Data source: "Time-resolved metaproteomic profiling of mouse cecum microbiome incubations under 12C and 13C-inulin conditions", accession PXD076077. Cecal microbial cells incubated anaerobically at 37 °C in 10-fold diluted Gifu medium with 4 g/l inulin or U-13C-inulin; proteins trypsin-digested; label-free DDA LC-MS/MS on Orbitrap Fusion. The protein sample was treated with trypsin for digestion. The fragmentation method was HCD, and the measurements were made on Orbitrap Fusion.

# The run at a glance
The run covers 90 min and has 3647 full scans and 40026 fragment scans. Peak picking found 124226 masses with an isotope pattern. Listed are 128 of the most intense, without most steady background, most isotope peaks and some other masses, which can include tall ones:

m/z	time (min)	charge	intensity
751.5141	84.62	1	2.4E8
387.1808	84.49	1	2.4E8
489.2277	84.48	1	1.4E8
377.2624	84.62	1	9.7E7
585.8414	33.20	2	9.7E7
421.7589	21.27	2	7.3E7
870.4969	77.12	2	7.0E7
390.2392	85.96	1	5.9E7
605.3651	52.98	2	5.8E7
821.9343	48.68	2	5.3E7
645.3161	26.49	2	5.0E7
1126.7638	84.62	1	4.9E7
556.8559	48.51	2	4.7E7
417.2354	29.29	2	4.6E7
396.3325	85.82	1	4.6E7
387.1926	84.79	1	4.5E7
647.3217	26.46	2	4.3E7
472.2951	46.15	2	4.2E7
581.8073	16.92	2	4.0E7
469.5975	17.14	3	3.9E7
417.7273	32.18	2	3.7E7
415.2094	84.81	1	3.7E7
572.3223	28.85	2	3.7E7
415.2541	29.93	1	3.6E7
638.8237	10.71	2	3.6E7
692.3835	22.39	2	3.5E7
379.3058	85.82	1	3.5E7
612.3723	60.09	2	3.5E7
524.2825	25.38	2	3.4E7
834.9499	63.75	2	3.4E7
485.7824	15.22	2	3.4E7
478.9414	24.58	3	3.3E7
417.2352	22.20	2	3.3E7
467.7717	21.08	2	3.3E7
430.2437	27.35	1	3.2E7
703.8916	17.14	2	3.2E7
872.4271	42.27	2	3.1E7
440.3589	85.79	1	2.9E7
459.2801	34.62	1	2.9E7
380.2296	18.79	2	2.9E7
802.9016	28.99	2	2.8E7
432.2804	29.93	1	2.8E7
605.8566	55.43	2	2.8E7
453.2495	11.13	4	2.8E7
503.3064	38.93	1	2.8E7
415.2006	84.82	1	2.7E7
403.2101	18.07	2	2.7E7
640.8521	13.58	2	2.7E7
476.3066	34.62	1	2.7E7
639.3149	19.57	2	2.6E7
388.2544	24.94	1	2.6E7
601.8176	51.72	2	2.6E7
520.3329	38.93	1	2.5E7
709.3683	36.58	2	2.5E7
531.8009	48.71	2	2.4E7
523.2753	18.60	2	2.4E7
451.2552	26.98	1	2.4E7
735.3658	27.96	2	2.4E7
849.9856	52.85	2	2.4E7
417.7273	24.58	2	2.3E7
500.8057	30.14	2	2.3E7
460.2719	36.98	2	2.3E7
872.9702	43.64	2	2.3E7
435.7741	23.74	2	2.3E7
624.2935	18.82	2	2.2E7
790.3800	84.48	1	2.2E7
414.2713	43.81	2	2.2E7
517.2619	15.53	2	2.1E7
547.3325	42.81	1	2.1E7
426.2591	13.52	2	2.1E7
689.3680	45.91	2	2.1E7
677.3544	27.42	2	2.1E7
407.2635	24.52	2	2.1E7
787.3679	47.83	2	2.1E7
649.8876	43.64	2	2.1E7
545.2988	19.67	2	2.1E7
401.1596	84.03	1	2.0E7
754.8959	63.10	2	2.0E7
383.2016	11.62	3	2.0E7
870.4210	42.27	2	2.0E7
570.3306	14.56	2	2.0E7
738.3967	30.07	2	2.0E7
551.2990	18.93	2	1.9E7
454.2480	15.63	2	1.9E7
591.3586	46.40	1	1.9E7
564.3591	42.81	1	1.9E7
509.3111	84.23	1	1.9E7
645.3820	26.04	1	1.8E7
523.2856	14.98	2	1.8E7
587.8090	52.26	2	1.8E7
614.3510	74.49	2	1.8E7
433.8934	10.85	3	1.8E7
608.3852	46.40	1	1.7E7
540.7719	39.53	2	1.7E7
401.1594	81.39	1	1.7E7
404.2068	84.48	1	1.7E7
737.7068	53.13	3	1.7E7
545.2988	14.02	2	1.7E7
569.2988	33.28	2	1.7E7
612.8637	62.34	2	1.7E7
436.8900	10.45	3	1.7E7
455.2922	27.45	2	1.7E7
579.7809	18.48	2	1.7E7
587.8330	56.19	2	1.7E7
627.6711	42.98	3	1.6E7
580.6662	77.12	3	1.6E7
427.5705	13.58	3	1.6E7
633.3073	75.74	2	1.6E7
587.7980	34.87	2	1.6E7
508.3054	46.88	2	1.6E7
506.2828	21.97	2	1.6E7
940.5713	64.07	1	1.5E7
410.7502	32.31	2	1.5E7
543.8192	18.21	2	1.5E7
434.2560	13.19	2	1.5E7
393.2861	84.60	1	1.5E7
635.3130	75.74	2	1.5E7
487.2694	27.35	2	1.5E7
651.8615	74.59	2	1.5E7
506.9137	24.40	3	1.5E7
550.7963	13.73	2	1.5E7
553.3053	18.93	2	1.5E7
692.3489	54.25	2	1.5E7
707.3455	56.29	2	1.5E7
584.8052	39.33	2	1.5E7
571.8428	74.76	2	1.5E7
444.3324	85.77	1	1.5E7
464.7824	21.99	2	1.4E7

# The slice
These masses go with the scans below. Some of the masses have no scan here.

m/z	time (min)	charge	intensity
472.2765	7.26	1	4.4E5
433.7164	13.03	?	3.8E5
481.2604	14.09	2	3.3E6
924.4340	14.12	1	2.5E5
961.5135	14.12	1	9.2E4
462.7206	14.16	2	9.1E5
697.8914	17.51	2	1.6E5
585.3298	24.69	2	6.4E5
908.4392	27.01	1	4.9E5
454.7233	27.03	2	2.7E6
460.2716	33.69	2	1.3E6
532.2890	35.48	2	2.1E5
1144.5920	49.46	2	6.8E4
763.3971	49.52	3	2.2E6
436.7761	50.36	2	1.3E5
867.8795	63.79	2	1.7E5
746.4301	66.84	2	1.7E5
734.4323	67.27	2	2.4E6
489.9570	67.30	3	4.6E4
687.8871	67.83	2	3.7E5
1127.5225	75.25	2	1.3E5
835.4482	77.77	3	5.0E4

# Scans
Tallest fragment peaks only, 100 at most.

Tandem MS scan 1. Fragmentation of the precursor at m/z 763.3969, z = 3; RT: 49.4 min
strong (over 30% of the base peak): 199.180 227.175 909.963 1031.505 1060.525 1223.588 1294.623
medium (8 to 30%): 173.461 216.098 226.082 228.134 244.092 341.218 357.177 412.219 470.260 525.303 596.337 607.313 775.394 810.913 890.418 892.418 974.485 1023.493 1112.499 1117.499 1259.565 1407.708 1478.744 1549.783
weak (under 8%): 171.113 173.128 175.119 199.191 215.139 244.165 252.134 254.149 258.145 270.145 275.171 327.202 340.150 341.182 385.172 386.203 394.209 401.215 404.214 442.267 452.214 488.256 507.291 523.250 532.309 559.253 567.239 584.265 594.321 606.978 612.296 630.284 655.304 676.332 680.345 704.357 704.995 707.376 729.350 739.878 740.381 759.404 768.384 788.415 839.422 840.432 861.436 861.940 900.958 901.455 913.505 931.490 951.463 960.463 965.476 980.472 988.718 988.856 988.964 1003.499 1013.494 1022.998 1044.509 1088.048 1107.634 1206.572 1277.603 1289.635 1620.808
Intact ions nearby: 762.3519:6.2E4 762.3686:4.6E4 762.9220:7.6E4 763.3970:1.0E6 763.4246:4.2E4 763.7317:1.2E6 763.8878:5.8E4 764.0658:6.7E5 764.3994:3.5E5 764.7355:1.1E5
Fragment assignments:
a2	199.180
y17^2	909.963
y19^2	1031.505
b2	227.175
y9	1060.525
y10	1223.588
y11	1294.623
b3	341.218
internal NE	244.092
y6	775.394
y12	1407.708
internal NE-H2O	226.082
y18^2	974.485
y13	1478.744
internal NE-CO	216.098
internal PTAAA	412.219
internal INE	357.177
internal PTAAAL	525.303
b4	470.260
y14	1549.783
y15^2	810.913
internal IN	228.134
y7	890.418
y19-NH3^2 iso1	1023.493
y2	275.171
internal PTAA	341.182
y16^2 iso1	861.940
y8	1003.499
y13^2 iso1	740.381
y18-H2O^2	965.476
internal PTA	270.145
y4	532.309
y20^2	1088.048
internal PTA-H2O	252.134
y17-NH3^2	901.455
y16^2	861.436
y19-NH3^2	1022.998
a4	442.267
y3	404.214
y15	1620.808
y3-H2O	386.203
y13^2	739.878
y10^2	612.296
internal GL	171.113
y17-H2O^2	900.958
internal AAAL	327.202
y10-NH3	1206.572
y11-NH3	1277.603
y12^2	704.357
y2-NH3	258.145
Potential peptides:
#1 IINEPTAAALAYGLDNEKEQK, 99%

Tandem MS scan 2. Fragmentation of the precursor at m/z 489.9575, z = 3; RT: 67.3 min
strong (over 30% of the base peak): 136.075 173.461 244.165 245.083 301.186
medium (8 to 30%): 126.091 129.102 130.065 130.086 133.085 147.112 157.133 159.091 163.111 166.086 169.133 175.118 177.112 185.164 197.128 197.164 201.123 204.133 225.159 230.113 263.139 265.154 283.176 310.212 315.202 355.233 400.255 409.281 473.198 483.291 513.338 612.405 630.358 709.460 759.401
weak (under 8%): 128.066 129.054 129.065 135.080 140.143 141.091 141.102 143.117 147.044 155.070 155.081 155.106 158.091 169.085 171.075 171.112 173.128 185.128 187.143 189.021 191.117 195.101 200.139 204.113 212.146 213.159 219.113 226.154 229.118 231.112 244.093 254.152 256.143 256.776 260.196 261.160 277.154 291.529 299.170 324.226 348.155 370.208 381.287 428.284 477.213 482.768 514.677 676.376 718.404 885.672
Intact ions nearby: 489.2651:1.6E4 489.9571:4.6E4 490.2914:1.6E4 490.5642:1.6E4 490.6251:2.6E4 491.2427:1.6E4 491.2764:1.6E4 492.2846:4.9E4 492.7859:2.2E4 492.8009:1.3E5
Fragment assignments:
y3	301.186
y1-H2O	129.102
y1	147.112
internal PVL	310.212
y7^2	355.233
y5	513.338
y7	709.460
y4	400.255
y6	612.405
b5	483.291
b7	759.401
y2	204.133
y1-NH3	130.086
b6	630.358
y3-H2O	283.176
internal PVLV	409.281
a2	143.117
internal GIQ	299.170
b2	171.112
internal GIQA	370.208
internal AFE	348.155
Potential peptides:
#1 LGIQAFEPVLVPGK, 99%

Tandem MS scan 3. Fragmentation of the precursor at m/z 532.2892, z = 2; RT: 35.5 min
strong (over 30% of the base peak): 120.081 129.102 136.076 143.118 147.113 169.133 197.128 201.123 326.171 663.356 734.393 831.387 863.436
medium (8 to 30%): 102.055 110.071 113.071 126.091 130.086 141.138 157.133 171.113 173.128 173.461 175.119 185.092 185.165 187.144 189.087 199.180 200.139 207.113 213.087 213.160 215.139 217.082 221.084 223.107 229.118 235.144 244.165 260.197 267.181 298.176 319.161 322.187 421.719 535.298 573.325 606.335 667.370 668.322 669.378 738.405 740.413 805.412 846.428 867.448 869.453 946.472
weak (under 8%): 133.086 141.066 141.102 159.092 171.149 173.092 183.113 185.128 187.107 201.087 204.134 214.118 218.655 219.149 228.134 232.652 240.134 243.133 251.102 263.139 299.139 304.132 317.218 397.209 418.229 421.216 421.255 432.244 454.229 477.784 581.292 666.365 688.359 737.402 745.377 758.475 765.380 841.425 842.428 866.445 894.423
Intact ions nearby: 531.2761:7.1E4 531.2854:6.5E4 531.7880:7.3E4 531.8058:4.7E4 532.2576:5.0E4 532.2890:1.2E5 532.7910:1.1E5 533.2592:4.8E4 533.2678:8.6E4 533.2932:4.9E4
Fragment assignments: none
Potential peptides: not identified

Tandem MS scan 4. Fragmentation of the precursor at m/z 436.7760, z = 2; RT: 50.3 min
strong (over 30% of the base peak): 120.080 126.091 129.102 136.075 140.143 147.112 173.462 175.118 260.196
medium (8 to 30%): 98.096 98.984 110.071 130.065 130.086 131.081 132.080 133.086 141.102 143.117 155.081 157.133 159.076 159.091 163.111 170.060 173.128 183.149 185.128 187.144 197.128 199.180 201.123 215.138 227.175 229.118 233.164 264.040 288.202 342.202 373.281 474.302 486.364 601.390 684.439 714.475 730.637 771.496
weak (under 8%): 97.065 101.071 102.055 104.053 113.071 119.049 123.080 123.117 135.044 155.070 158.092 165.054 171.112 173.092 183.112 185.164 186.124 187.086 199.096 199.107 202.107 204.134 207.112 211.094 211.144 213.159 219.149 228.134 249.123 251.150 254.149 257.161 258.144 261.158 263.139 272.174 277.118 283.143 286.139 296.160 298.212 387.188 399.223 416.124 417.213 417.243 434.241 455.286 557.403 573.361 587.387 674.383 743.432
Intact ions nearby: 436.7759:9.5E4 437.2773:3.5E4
Fragment assignments:
y1	147.112
y1-H2O	129.102
y2	260.196
y7	771.496
a2	131.081
y1-NH3	130.086
b2	159.076
y5	601.390
y6	714.475
y3	373.281
y4	486.364
internal LDI	342.202
internal GLDI	399.223
internal GLD	286.139
internal LDIL	455.286
b4	387.188
b3-H2O	254.149
Potential peptides:
#1 TGLDILLK, 99%

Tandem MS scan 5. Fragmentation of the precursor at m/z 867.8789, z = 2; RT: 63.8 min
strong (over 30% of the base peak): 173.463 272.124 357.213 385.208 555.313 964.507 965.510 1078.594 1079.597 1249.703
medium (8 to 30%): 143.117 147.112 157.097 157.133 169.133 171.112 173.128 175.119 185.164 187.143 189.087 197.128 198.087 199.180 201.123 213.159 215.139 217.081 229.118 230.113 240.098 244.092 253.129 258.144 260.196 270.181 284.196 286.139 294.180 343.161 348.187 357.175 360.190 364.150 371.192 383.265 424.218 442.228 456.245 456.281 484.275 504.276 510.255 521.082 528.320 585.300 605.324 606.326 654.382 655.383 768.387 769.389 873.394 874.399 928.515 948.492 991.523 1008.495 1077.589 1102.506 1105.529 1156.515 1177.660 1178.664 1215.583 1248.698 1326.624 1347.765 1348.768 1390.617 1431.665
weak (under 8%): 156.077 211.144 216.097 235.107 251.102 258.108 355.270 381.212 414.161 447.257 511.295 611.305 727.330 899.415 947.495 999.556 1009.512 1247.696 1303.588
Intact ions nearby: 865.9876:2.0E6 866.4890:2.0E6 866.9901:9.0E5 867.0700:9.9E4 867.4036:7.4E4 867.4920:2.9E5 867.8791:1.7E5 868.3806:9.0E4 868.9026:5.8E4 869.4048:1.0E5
Fragment assignments:
y1	147.112
y2	294.180
b2	217.081
y4	510.255
a2	189.087
y11-CH4SO	1326.624
y11	1390.617
y9	1156.515
b4-H2O	414.161
y10	1303.588
y7	899.415
y3	381.212
Potential peptides:
#1 SEQSFEQM[Oxidation]LEESFK, 90%

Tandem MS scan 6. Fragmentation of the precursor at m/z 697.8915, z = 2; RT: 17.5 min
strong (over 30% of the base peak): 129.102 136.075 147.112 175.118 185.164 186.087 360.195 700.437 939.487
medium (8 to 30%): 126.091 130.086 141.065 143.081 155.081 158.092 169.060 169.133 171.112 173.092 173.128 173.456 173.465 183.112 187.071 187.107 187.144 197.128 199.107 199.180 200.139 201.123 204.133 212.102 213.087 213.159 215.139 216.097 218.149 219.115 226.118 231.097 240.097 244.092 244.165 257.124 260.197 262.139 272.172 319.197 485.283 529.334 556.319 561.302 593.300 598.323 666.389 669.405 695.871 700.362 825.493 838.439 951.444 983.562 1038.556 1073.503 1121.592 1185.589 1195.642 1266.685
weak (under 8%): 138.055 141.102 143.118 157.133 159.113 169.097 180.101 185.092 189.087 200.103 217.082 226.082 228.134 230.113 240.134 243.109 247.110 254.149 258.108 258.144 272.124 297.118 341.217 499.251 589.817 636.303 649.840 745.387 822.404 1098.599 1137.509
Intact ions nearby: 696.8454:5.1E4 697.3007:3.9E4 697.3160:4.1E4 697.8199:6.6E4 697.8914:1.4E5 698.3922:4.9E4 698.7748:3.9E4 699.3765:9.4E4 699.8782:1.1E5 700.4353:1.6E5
Fragment assignments:
y1	175.118
y13^2	598.323
y13	1195.642
y6	556.319
y11	983.562
y7	669.405
y9	825.493
b13	1121.592
b2	200.139
y5	485.283
y14	1266.685
b2-NH3	183.112
b13^2	561.302
y1-NH3	158.092
Potential peptides:
#1 KAPDGTGVIAGGPVR, 99%
Further peaks fit a co-eluting peptide: ANAGEESVM[Oxidation]NLDK, charge 2, m/z 697.32; its peaks: y1 147.112, b2 186.087, b3 257.124, y2 262.139, y5 636.303, y7 822.404, y8 951.444, y10 1137.509

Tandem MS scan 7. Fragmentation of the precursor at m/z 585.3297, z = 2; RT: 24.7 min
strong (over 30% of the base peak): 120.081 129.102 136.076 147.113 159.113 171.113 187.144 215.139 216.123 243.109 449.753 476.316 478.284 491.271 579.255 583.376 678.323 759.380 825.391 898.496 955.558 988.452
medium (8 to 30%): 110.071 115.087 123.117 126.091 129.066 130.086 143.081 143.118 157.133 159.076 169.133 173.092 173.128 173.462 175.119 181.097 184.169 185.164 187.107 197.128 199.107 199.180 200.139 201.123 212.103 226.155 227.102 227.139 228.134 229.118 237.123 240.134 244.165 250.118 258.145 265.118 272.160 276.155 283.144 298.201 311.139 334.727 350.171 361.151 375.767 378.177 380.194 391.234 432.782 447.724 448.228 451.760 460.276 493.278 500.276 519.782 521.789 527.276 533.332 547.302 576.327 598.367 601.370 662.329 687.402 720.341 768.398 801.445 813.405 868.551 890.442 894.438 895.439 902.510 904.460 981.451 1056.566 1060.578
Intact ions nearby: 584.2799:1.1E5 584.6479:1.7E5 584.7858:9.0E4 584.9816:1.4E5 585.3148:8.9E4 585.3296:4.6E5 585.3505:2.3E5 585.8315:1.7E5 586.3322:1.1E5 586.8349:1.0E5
Fragment assignments:
y8	898.496
y8^2	449.753
b2	171.113
y1-H2O	129.102
y1	147.113
y9-H2O^2	491.271
b3	272.160
a2	143.118
y2	276.155
y1-NH3	130.086
y10	1056.566
y4	460.276
y2-H2O	258.145
y7	801.445
y10-H2O^2	519.782
y6	687.402
a3	244.165
precursor-H2O^2	576.327
y9^2	500.276
Potential peptides:
#1 IGTPNNIAIEK, 99%

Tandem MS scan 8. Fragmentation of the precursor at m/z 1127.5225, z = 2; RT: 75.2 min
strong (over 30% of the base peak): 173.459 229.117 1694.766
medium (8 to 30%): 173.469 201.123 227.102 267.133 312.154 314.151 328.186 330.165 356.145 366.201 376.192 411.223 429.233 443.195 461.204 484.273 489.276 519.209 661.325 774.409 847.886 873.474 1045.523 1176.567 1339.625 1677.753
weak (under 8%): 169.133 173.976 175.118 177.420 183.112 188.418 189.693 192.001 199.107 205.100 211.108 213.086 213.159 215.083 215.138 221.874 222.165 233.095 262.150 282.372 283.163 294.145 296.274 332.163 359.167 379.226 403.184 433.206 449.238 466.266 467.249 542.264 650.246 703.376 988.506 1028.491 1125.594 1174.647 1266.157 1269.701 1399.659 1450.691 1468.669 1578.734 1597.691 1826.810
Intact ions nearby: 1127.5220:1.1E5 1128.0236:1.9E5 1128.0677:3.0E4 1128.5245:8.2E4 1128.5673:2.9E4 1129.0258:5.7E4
Fragment assignments:
y15	1694.766
b2	229.117
y10	1045.523
b4-H2O	411.223
y6	661.325
y4	489.276
b3	328.186
y8	873.474
b4	429.233
a2	201.123
y7	774.409
y11	1176.567
internal EVT-H2O	312.154
y12	1339.625
internal PEE	356.145
y15^2	847.886
internal EVTM	461.204
internal PE	227.102
internal VTM-H2O	314.151
internal PEEY	519.209
internal EVT	330.165
y3	376.192
y1	175.118
internal PEEYM	650.246
internal TM	233.095
y9	988.506
y13	1468.669
internal VTM	332.163
b5-H2O	542.264
internal PE-CO	199.107
y10-NH3	1028.491
internal TM-CO	205.100
b2-H2O	211.108
y2	262.150
y3-NH3	359.167
internal VI	213.159
internal TM-H2O	215.083
Potential peptides:
#1 VEVTMPEEYMGDVIGDINSR, 50%
#2 VEVTMPEEYMGDVIGDLNSR, 50%
Mass alone cannot separate the I and L versions.

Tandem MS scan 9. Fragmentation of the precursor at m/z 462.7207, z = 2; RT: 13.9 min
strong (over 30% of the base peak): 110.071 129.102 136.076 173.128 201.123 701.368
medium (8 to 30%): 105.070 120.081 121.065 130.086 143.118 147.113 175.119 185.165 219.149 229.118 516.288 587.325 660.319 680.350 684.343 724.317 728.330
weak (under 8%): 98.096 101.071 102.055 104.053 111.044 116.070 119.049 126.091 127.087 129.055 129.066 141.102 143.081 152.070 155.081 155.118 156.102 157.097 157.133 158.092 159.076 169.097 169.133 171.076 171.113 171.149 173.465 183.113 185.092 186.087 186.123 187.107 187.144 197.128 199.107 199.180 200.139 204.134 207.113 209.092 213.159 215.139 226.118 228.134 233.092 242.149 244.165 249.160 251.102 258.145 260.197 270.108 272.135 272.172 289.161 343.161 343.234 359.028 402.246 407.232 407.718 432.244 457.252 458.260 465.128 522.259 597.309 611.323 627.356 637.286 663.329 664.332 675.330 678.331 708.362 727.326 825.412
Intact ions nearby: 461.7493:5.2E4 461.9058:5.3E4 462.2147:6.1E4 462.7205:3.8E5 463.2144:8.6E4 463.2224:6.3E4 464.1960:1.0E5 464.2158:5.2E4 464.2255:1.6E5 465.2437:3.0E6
Fragment assignments:
a2	173.128
b2	201.123
y1-H2O	129.102
y6	724.317
y1	147.113
y6-CH4SO	660.319
y1-NH3	130.086
y2	260.197
y4	522.259
b2-H2O	183.113
y4-CH4SO	458.260
y3-CH4SO	343.234
internal SDDM[Oxidation]	465.128
imm(M)	104.053
y3	407.232
y5	637.286
Potential peptides:
#1 SLSDDM[Oxidation]LK, 99%

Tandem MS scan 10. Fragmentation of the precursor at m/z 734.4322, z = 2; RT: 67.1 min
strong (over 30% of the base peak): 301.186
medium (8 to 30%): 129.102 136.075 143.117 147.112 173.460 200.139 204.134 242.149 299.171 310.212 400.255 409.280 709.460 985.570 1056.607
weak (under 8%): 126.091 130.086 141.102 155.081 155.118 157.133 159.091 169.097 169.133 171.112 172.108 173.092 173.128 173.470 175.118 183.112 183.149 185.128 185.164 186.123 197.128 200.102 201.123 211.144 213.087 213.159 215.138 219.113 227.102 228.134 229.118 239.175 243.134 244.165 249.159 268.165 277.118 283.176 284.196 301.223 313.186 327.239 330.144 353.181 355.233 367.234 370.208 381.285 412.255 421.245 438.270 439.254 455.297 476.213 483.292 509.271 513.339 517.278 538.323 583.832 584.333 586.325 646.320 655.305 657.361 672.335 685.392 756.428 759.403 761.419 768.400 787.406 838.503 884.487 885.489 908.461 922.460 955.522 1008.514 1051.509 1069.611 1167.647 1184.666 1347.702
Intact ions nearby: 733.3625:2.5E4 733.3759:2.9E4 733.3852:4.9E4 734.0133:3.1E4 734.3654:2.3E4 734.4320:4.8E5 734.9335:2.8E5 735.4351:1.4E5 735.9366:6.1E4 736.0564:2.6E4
Same neutral mass as scan 2, at another charge and at about the same time. Shared peaks include scan 2's b7, y1, y2, y3, y4, y5, y7 and y7^2.
Fragment assignments:
y3	301.186
y4	400.255
y7	709.460
y2	204.134
internal PVL	310.212
y1	147.112
internal IQ	242.149
y9	985.570
y10	1056.607
internal PVLV	409.280
internal GIQ	299.171
a2	143.117
y1-H2O	129.102
b2	171.112
internal GIQA	370.208
b3	284.196
internal PV	197.128
b4	412.255
y1-NH3	130.086
y8	838.503
internal PV-CO	169.133
internal QA	200.102
internal VL-CO	185.164
y5	513.339
b5	483.292
internal FE	277.118
y3-H2O	283.176
internal PG	155.081
y2-H2O	186.123
y11	1184.666
y11-H2O^2 iso1	584.333
a5	455.297
y11-H2O^2	583.832
b9	955.522
b7	759.403
internal EPVL	439.254
internal VL	213.159
y7^2	355.233
y11-NH3	1167.647
internal IQA	313.186
internal LVPG	367.234
internal QAFE	476.213
internal QA-CO	172.108
internal EP	227.102
internal AF	219.113
Potential peptides:
#1 LGIQAFEPVLVPGK, 99%

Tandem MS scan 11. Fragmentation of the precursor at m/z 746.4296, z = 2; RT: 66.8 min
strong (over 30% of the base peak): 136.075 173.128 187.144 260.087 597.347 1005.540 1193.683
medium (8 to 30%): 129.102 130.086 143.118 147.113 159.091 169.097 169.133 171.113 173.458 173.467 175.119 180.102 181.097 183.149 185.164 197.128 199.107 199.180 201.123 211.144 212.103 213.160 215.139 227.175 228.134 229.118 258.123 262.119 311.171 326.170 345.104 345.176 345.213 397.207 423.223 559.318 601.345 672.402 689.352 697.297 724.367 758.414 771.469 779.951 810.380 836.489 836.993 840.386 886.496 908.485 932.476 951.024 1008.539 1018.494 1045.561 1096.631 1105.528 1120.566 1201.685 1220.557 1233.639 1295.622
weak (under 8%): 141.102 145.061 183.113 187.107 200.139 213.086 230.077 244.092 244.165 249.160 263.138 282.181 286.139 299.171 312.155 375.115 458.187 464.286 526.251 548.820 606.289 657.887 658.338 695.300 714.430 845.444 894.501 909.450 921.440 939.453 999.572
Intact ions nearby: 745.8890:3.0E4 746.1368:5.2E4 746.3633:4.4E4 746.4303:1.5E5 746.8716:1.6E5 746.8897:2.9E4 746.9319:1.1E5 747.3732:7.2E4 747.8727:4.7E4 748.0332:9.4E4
Fragment assignments:
y11^2	597.347
y11	1193.683
a2	143.118
y1	175.119
y10	1096.631
y5	559.318
b2	171.113
y8	886.496
y7	771.469
internal PPID	423.223
internal PID	326.170
y6	672.402
b3	299.171
y9	999.572
y10^2	548.820
Potential peptides:
#1 GIQPPIDVLPSLSR, 99%

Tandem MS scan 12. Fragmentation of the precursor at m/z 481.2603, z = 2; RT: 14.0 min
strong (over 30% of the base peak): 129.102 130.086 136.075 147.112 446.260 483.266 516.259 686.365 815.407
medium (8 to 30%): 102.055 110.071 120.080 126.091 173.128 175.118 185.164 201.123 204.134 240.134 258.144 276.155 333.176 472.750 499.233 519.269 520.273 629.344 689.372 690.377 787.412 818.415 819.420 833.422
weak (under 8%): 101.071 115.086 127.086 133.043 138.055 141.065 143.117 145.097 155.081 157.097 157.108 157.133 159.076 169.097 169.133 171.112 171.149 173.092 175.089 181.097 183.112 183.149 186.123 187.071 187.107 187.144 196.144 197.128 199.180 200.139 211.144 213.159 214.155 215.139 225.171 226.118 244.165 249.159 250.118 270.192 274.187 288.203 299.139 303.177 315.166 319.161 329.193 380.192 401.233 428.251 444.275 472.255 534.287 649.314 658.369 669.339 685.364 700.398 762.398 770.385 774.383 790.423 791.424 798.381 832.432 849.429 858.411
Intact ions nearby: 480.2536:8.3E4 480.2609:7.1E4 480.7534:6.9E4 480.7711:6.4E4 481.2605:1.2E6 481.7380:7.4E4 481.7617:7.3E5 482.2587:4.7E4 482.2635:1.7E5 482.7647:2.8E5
Fragment assignments:
b4	516.259
y1-H2O	129.102
y1	147.112
y4	446.260
y1-NH3	130.086
b7	815.407
b6	686.365
a7	787.412
y2-H2O	258.144
y3	333.176
imm(E)	102.055
b5	629.344
y2	276.155
precursor-NH3^2	472.750
b4-NH3	499.233
internal GE	187.071
precursor-H2O^2	472.255
internal GE-CO	159.076
b3	401.233
b4-NH3^2	250.118
internal LG-CO	143.117
b6-NH3	669.339
internal LG	171.112
y3-H2O	315.166
a6	658.369
b7-NH3	798.381
y4-H2O	428.251
b2	270.192
Potential peptides:
#1 RIMDLGEK, 99%

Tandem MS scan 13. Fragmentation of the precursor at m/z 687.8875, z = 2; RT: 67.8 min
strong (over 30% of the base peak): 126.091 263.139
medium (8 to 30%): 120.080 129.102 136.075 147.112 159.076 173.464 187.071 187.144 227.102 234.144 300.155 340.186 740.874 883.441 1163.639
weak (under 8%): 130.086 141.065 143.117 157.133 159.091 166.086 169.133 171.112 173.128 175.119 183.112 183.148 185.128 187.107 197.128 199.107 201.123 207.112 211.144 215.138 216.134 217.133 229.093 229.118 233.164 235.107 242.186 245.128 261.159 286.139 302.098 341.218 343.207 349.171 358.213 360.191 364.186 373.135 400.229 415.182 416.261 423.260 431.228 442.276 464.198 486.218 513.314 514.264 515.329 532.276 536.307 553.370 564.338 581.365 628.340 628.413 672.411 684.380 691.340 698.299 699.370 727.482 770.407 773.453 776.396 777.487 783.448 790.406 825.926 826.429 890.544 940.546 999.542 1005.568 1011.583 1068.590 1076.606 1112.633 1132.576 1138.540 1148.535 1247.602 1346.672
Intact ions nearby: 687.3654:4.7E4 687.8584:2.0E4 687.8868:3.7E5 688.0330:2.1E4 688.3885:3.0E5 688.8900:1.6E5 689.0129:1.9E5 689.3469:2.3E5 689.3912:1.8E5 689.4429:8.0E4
Fragment assignments:
y2	263.139
internal IPE	340.186
imm(Y)	136.075
imm(F)	120.080
b10	1112.633
internal PVYA	431.228
b5	581.365
internal PVYAT	532.276
b7	777.487
y3	364.186
internal PVY	360.191
a5	553.370
b9	1011.583
b8	940.546
internal PEIPV	536.307
y2-H2O	245.128
b5-NH3	564.338
internal PEIPVY	699.370
y1	166.086
b2	242.186
y7-H2O	776.396
Potential peptides:
#1 KIPEIPVYATPF, 99%

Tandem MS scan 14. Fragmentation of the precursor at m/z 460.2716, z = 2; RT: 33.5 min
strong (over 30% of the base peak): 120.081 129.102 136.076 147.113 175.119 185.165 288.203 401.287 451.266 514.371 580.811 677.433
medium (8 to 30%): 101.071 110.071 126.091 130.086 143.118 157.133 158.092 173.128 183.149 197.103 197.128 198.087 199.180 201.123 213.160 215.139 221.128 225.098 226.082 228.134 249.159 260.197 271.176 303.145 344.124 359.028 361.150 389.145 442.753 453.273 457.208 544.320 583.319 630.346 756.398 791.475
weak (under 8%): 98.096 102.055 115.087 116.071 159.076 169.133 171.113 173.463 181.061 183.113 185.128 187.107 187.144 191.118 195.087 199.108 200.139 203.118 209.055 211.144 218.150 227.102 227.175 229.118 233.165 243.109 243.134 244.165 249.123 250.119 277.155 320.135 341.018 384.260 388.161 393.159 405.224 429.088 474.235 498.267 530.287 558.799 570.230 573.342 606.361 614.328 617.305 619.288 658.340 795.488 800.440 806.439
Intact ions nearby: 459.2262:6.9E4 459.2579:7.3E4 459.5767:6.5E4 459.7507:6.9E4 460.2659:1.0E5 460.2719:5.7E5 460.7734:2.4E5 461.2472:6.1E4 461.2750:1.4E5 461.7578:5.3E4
Fragment assignments:
y3	401.287
imm(Y)	136.076
y1	175.119
y5	677.433
precursor-H2O^2	451.266
y4	514.371
y2	288.203
b2-H2O	225.098
y6	791.475
b3-NH3	389.145
b2-NH3	226.082
a1	101.071
y2-NH3	271.176
y1-NH3	158.092
b2	243.109
b3-H2O	388.161
y3-NH3	384.260
b5-H2O	614.328
Potential peptides:
#1 QNYILLR, 99%

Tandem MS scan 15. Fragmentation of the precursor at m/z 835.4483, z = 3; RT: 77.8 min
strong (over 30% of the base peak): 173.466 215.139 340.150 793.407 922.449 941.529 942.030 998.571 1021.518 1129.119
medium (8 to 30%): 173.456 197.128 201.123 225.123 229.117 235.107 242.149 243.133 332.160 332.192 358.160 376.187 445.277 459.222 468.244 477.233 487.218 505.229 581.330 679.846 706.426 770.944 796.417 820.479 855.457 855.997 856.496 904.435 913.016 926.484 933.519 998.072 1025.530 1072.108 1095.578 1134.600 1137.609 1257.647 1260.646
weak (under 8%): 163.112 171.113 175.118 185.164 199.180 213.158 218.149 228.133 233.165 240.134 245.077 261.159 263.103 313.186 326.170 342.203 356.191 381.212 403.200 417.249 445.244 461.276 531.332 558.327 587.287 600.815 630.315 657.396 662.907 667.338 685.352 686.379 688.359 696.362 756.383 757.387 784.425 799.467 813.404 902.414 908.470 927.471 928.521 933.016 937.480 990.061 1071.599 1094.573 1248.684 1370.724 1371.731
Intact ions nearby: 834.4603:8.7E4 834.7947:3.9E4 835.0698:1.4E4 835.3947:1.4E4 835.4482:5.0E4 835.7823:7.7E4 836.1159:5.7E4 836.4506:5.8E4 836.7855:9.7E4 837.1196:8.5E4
Fragment assignments:
y7	793.407
y9	1021.518
y8	922.449
y10	1134.600
b3	242.149
b11	926.484
y4	468.244
y5	581.330
b10	855.457
internal PAY	332.160
b14	1257.647
y8-H2O	904.435
b13 iso1	1095.578
internal PAYL	445.244
b13	1094.573
b8	685.352
y3	381.212
internal PAYLL	558.327
internal APA	240.134
b15 iso1	1371.731
internal VEP	326.170
b2	171.113
b4	313.186
b8-H2O	667.338
internal APAY	403.200
internal AYLL	461.276
internal PAYLLV	657.396
b15	1370.724
y6	696.362
b9	756.383
internal LVE	342.203
Potential peptides:
#1 GIAASDGIAVAPAYLLVEPDLSFSK, 99%

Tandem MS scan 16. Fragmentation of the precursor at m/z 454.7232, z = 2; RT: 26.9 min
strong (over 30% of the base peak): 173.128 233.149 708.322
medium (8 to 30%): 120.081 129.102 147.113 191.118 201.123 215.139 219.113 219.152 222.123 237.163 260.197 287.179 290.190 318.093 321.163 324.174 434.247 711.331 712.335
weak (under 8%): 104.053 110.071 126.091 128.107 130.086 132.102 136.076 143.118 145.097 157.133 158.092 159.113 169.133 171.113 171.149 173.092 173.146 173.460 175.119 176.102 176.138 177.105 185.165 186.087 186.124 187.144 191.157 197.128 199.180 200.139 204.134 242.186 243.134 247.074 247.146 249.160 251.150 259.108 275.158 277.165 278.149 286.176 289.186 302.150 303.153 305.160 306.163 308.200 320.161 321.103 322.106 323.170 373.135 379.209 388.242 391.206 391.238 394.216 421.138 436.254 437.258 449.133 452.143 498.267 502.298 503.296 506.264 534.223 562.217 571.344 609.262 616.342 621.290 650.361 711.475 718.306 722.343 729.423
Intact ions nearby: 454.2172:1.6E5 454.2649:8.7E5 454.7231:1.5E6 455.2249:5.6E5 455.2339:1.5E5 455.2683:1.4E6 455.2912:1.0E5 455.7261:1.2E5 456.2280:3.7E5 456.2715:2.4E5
Relative to scan 9, this peptide measures about 16.00 Da lighter. Shared peaks include scan 9's b2, y1 and y2. Shifted by that mass: scan 9's y3 to 391.238, y4 to 506.264, y5 to 621.290, y6 to 708.322.
Fragment assignments:
a2	173.128
y6	708.322
b2	201.123
internal SDD	318.093
y1-H2O	129.102
y2	260.197
y1	147.113
y4	506.264
internal SDDM	449.133
y1-NH3	130.086
y3	391.238
y5	621.290
imm(M)	104.053
y2-H2O	242.186
Potential peptides:
#1 SLSDDMLK, 99%

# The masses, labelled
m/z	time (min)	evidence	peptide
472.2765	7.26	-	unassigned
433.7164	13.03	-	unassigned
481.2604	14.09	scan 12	RIMDLGEK
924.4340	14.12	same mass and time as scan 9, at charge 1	SLSDDM[Oxidation]LK
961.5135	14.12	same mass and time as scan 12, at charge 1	RIMDLGEK
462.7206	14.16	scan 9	SLSDDM[Oxidation]LK
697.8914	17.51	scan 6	KAPDGTGVIAGGPVR
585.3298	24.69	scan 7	IGTPNNIAIEK
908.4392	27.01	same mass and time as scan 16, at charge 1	SLSDDMLK
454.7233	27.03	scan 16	SLSDDMLK
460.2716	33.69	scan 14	QNYILLR
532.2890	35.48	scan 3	unassigned
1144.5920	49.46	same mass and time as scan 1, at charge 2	IINEPTAAALAYGLDNEKEQK
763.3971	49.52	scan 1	IINEPTAAALAYGLDNEKEQK
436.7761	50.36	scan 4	TGLDILLK
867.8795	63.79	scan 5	SEQSFEQM[Oxidation]LEESFK
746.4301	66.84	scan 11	GIQPPIDVLPSLSR
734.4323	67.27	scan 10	LGIQAFEPVLVPGK
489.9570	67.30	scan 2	LGIQAFEPVLVPGK
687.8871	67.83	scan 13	KIPEIPVYATPF
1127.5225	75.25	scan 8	VEVTMPEEYMGDVIGDINSR (I or L uncertain)
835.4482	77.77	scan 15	GIAASDGIAVAPAYLLVEPDLSFSK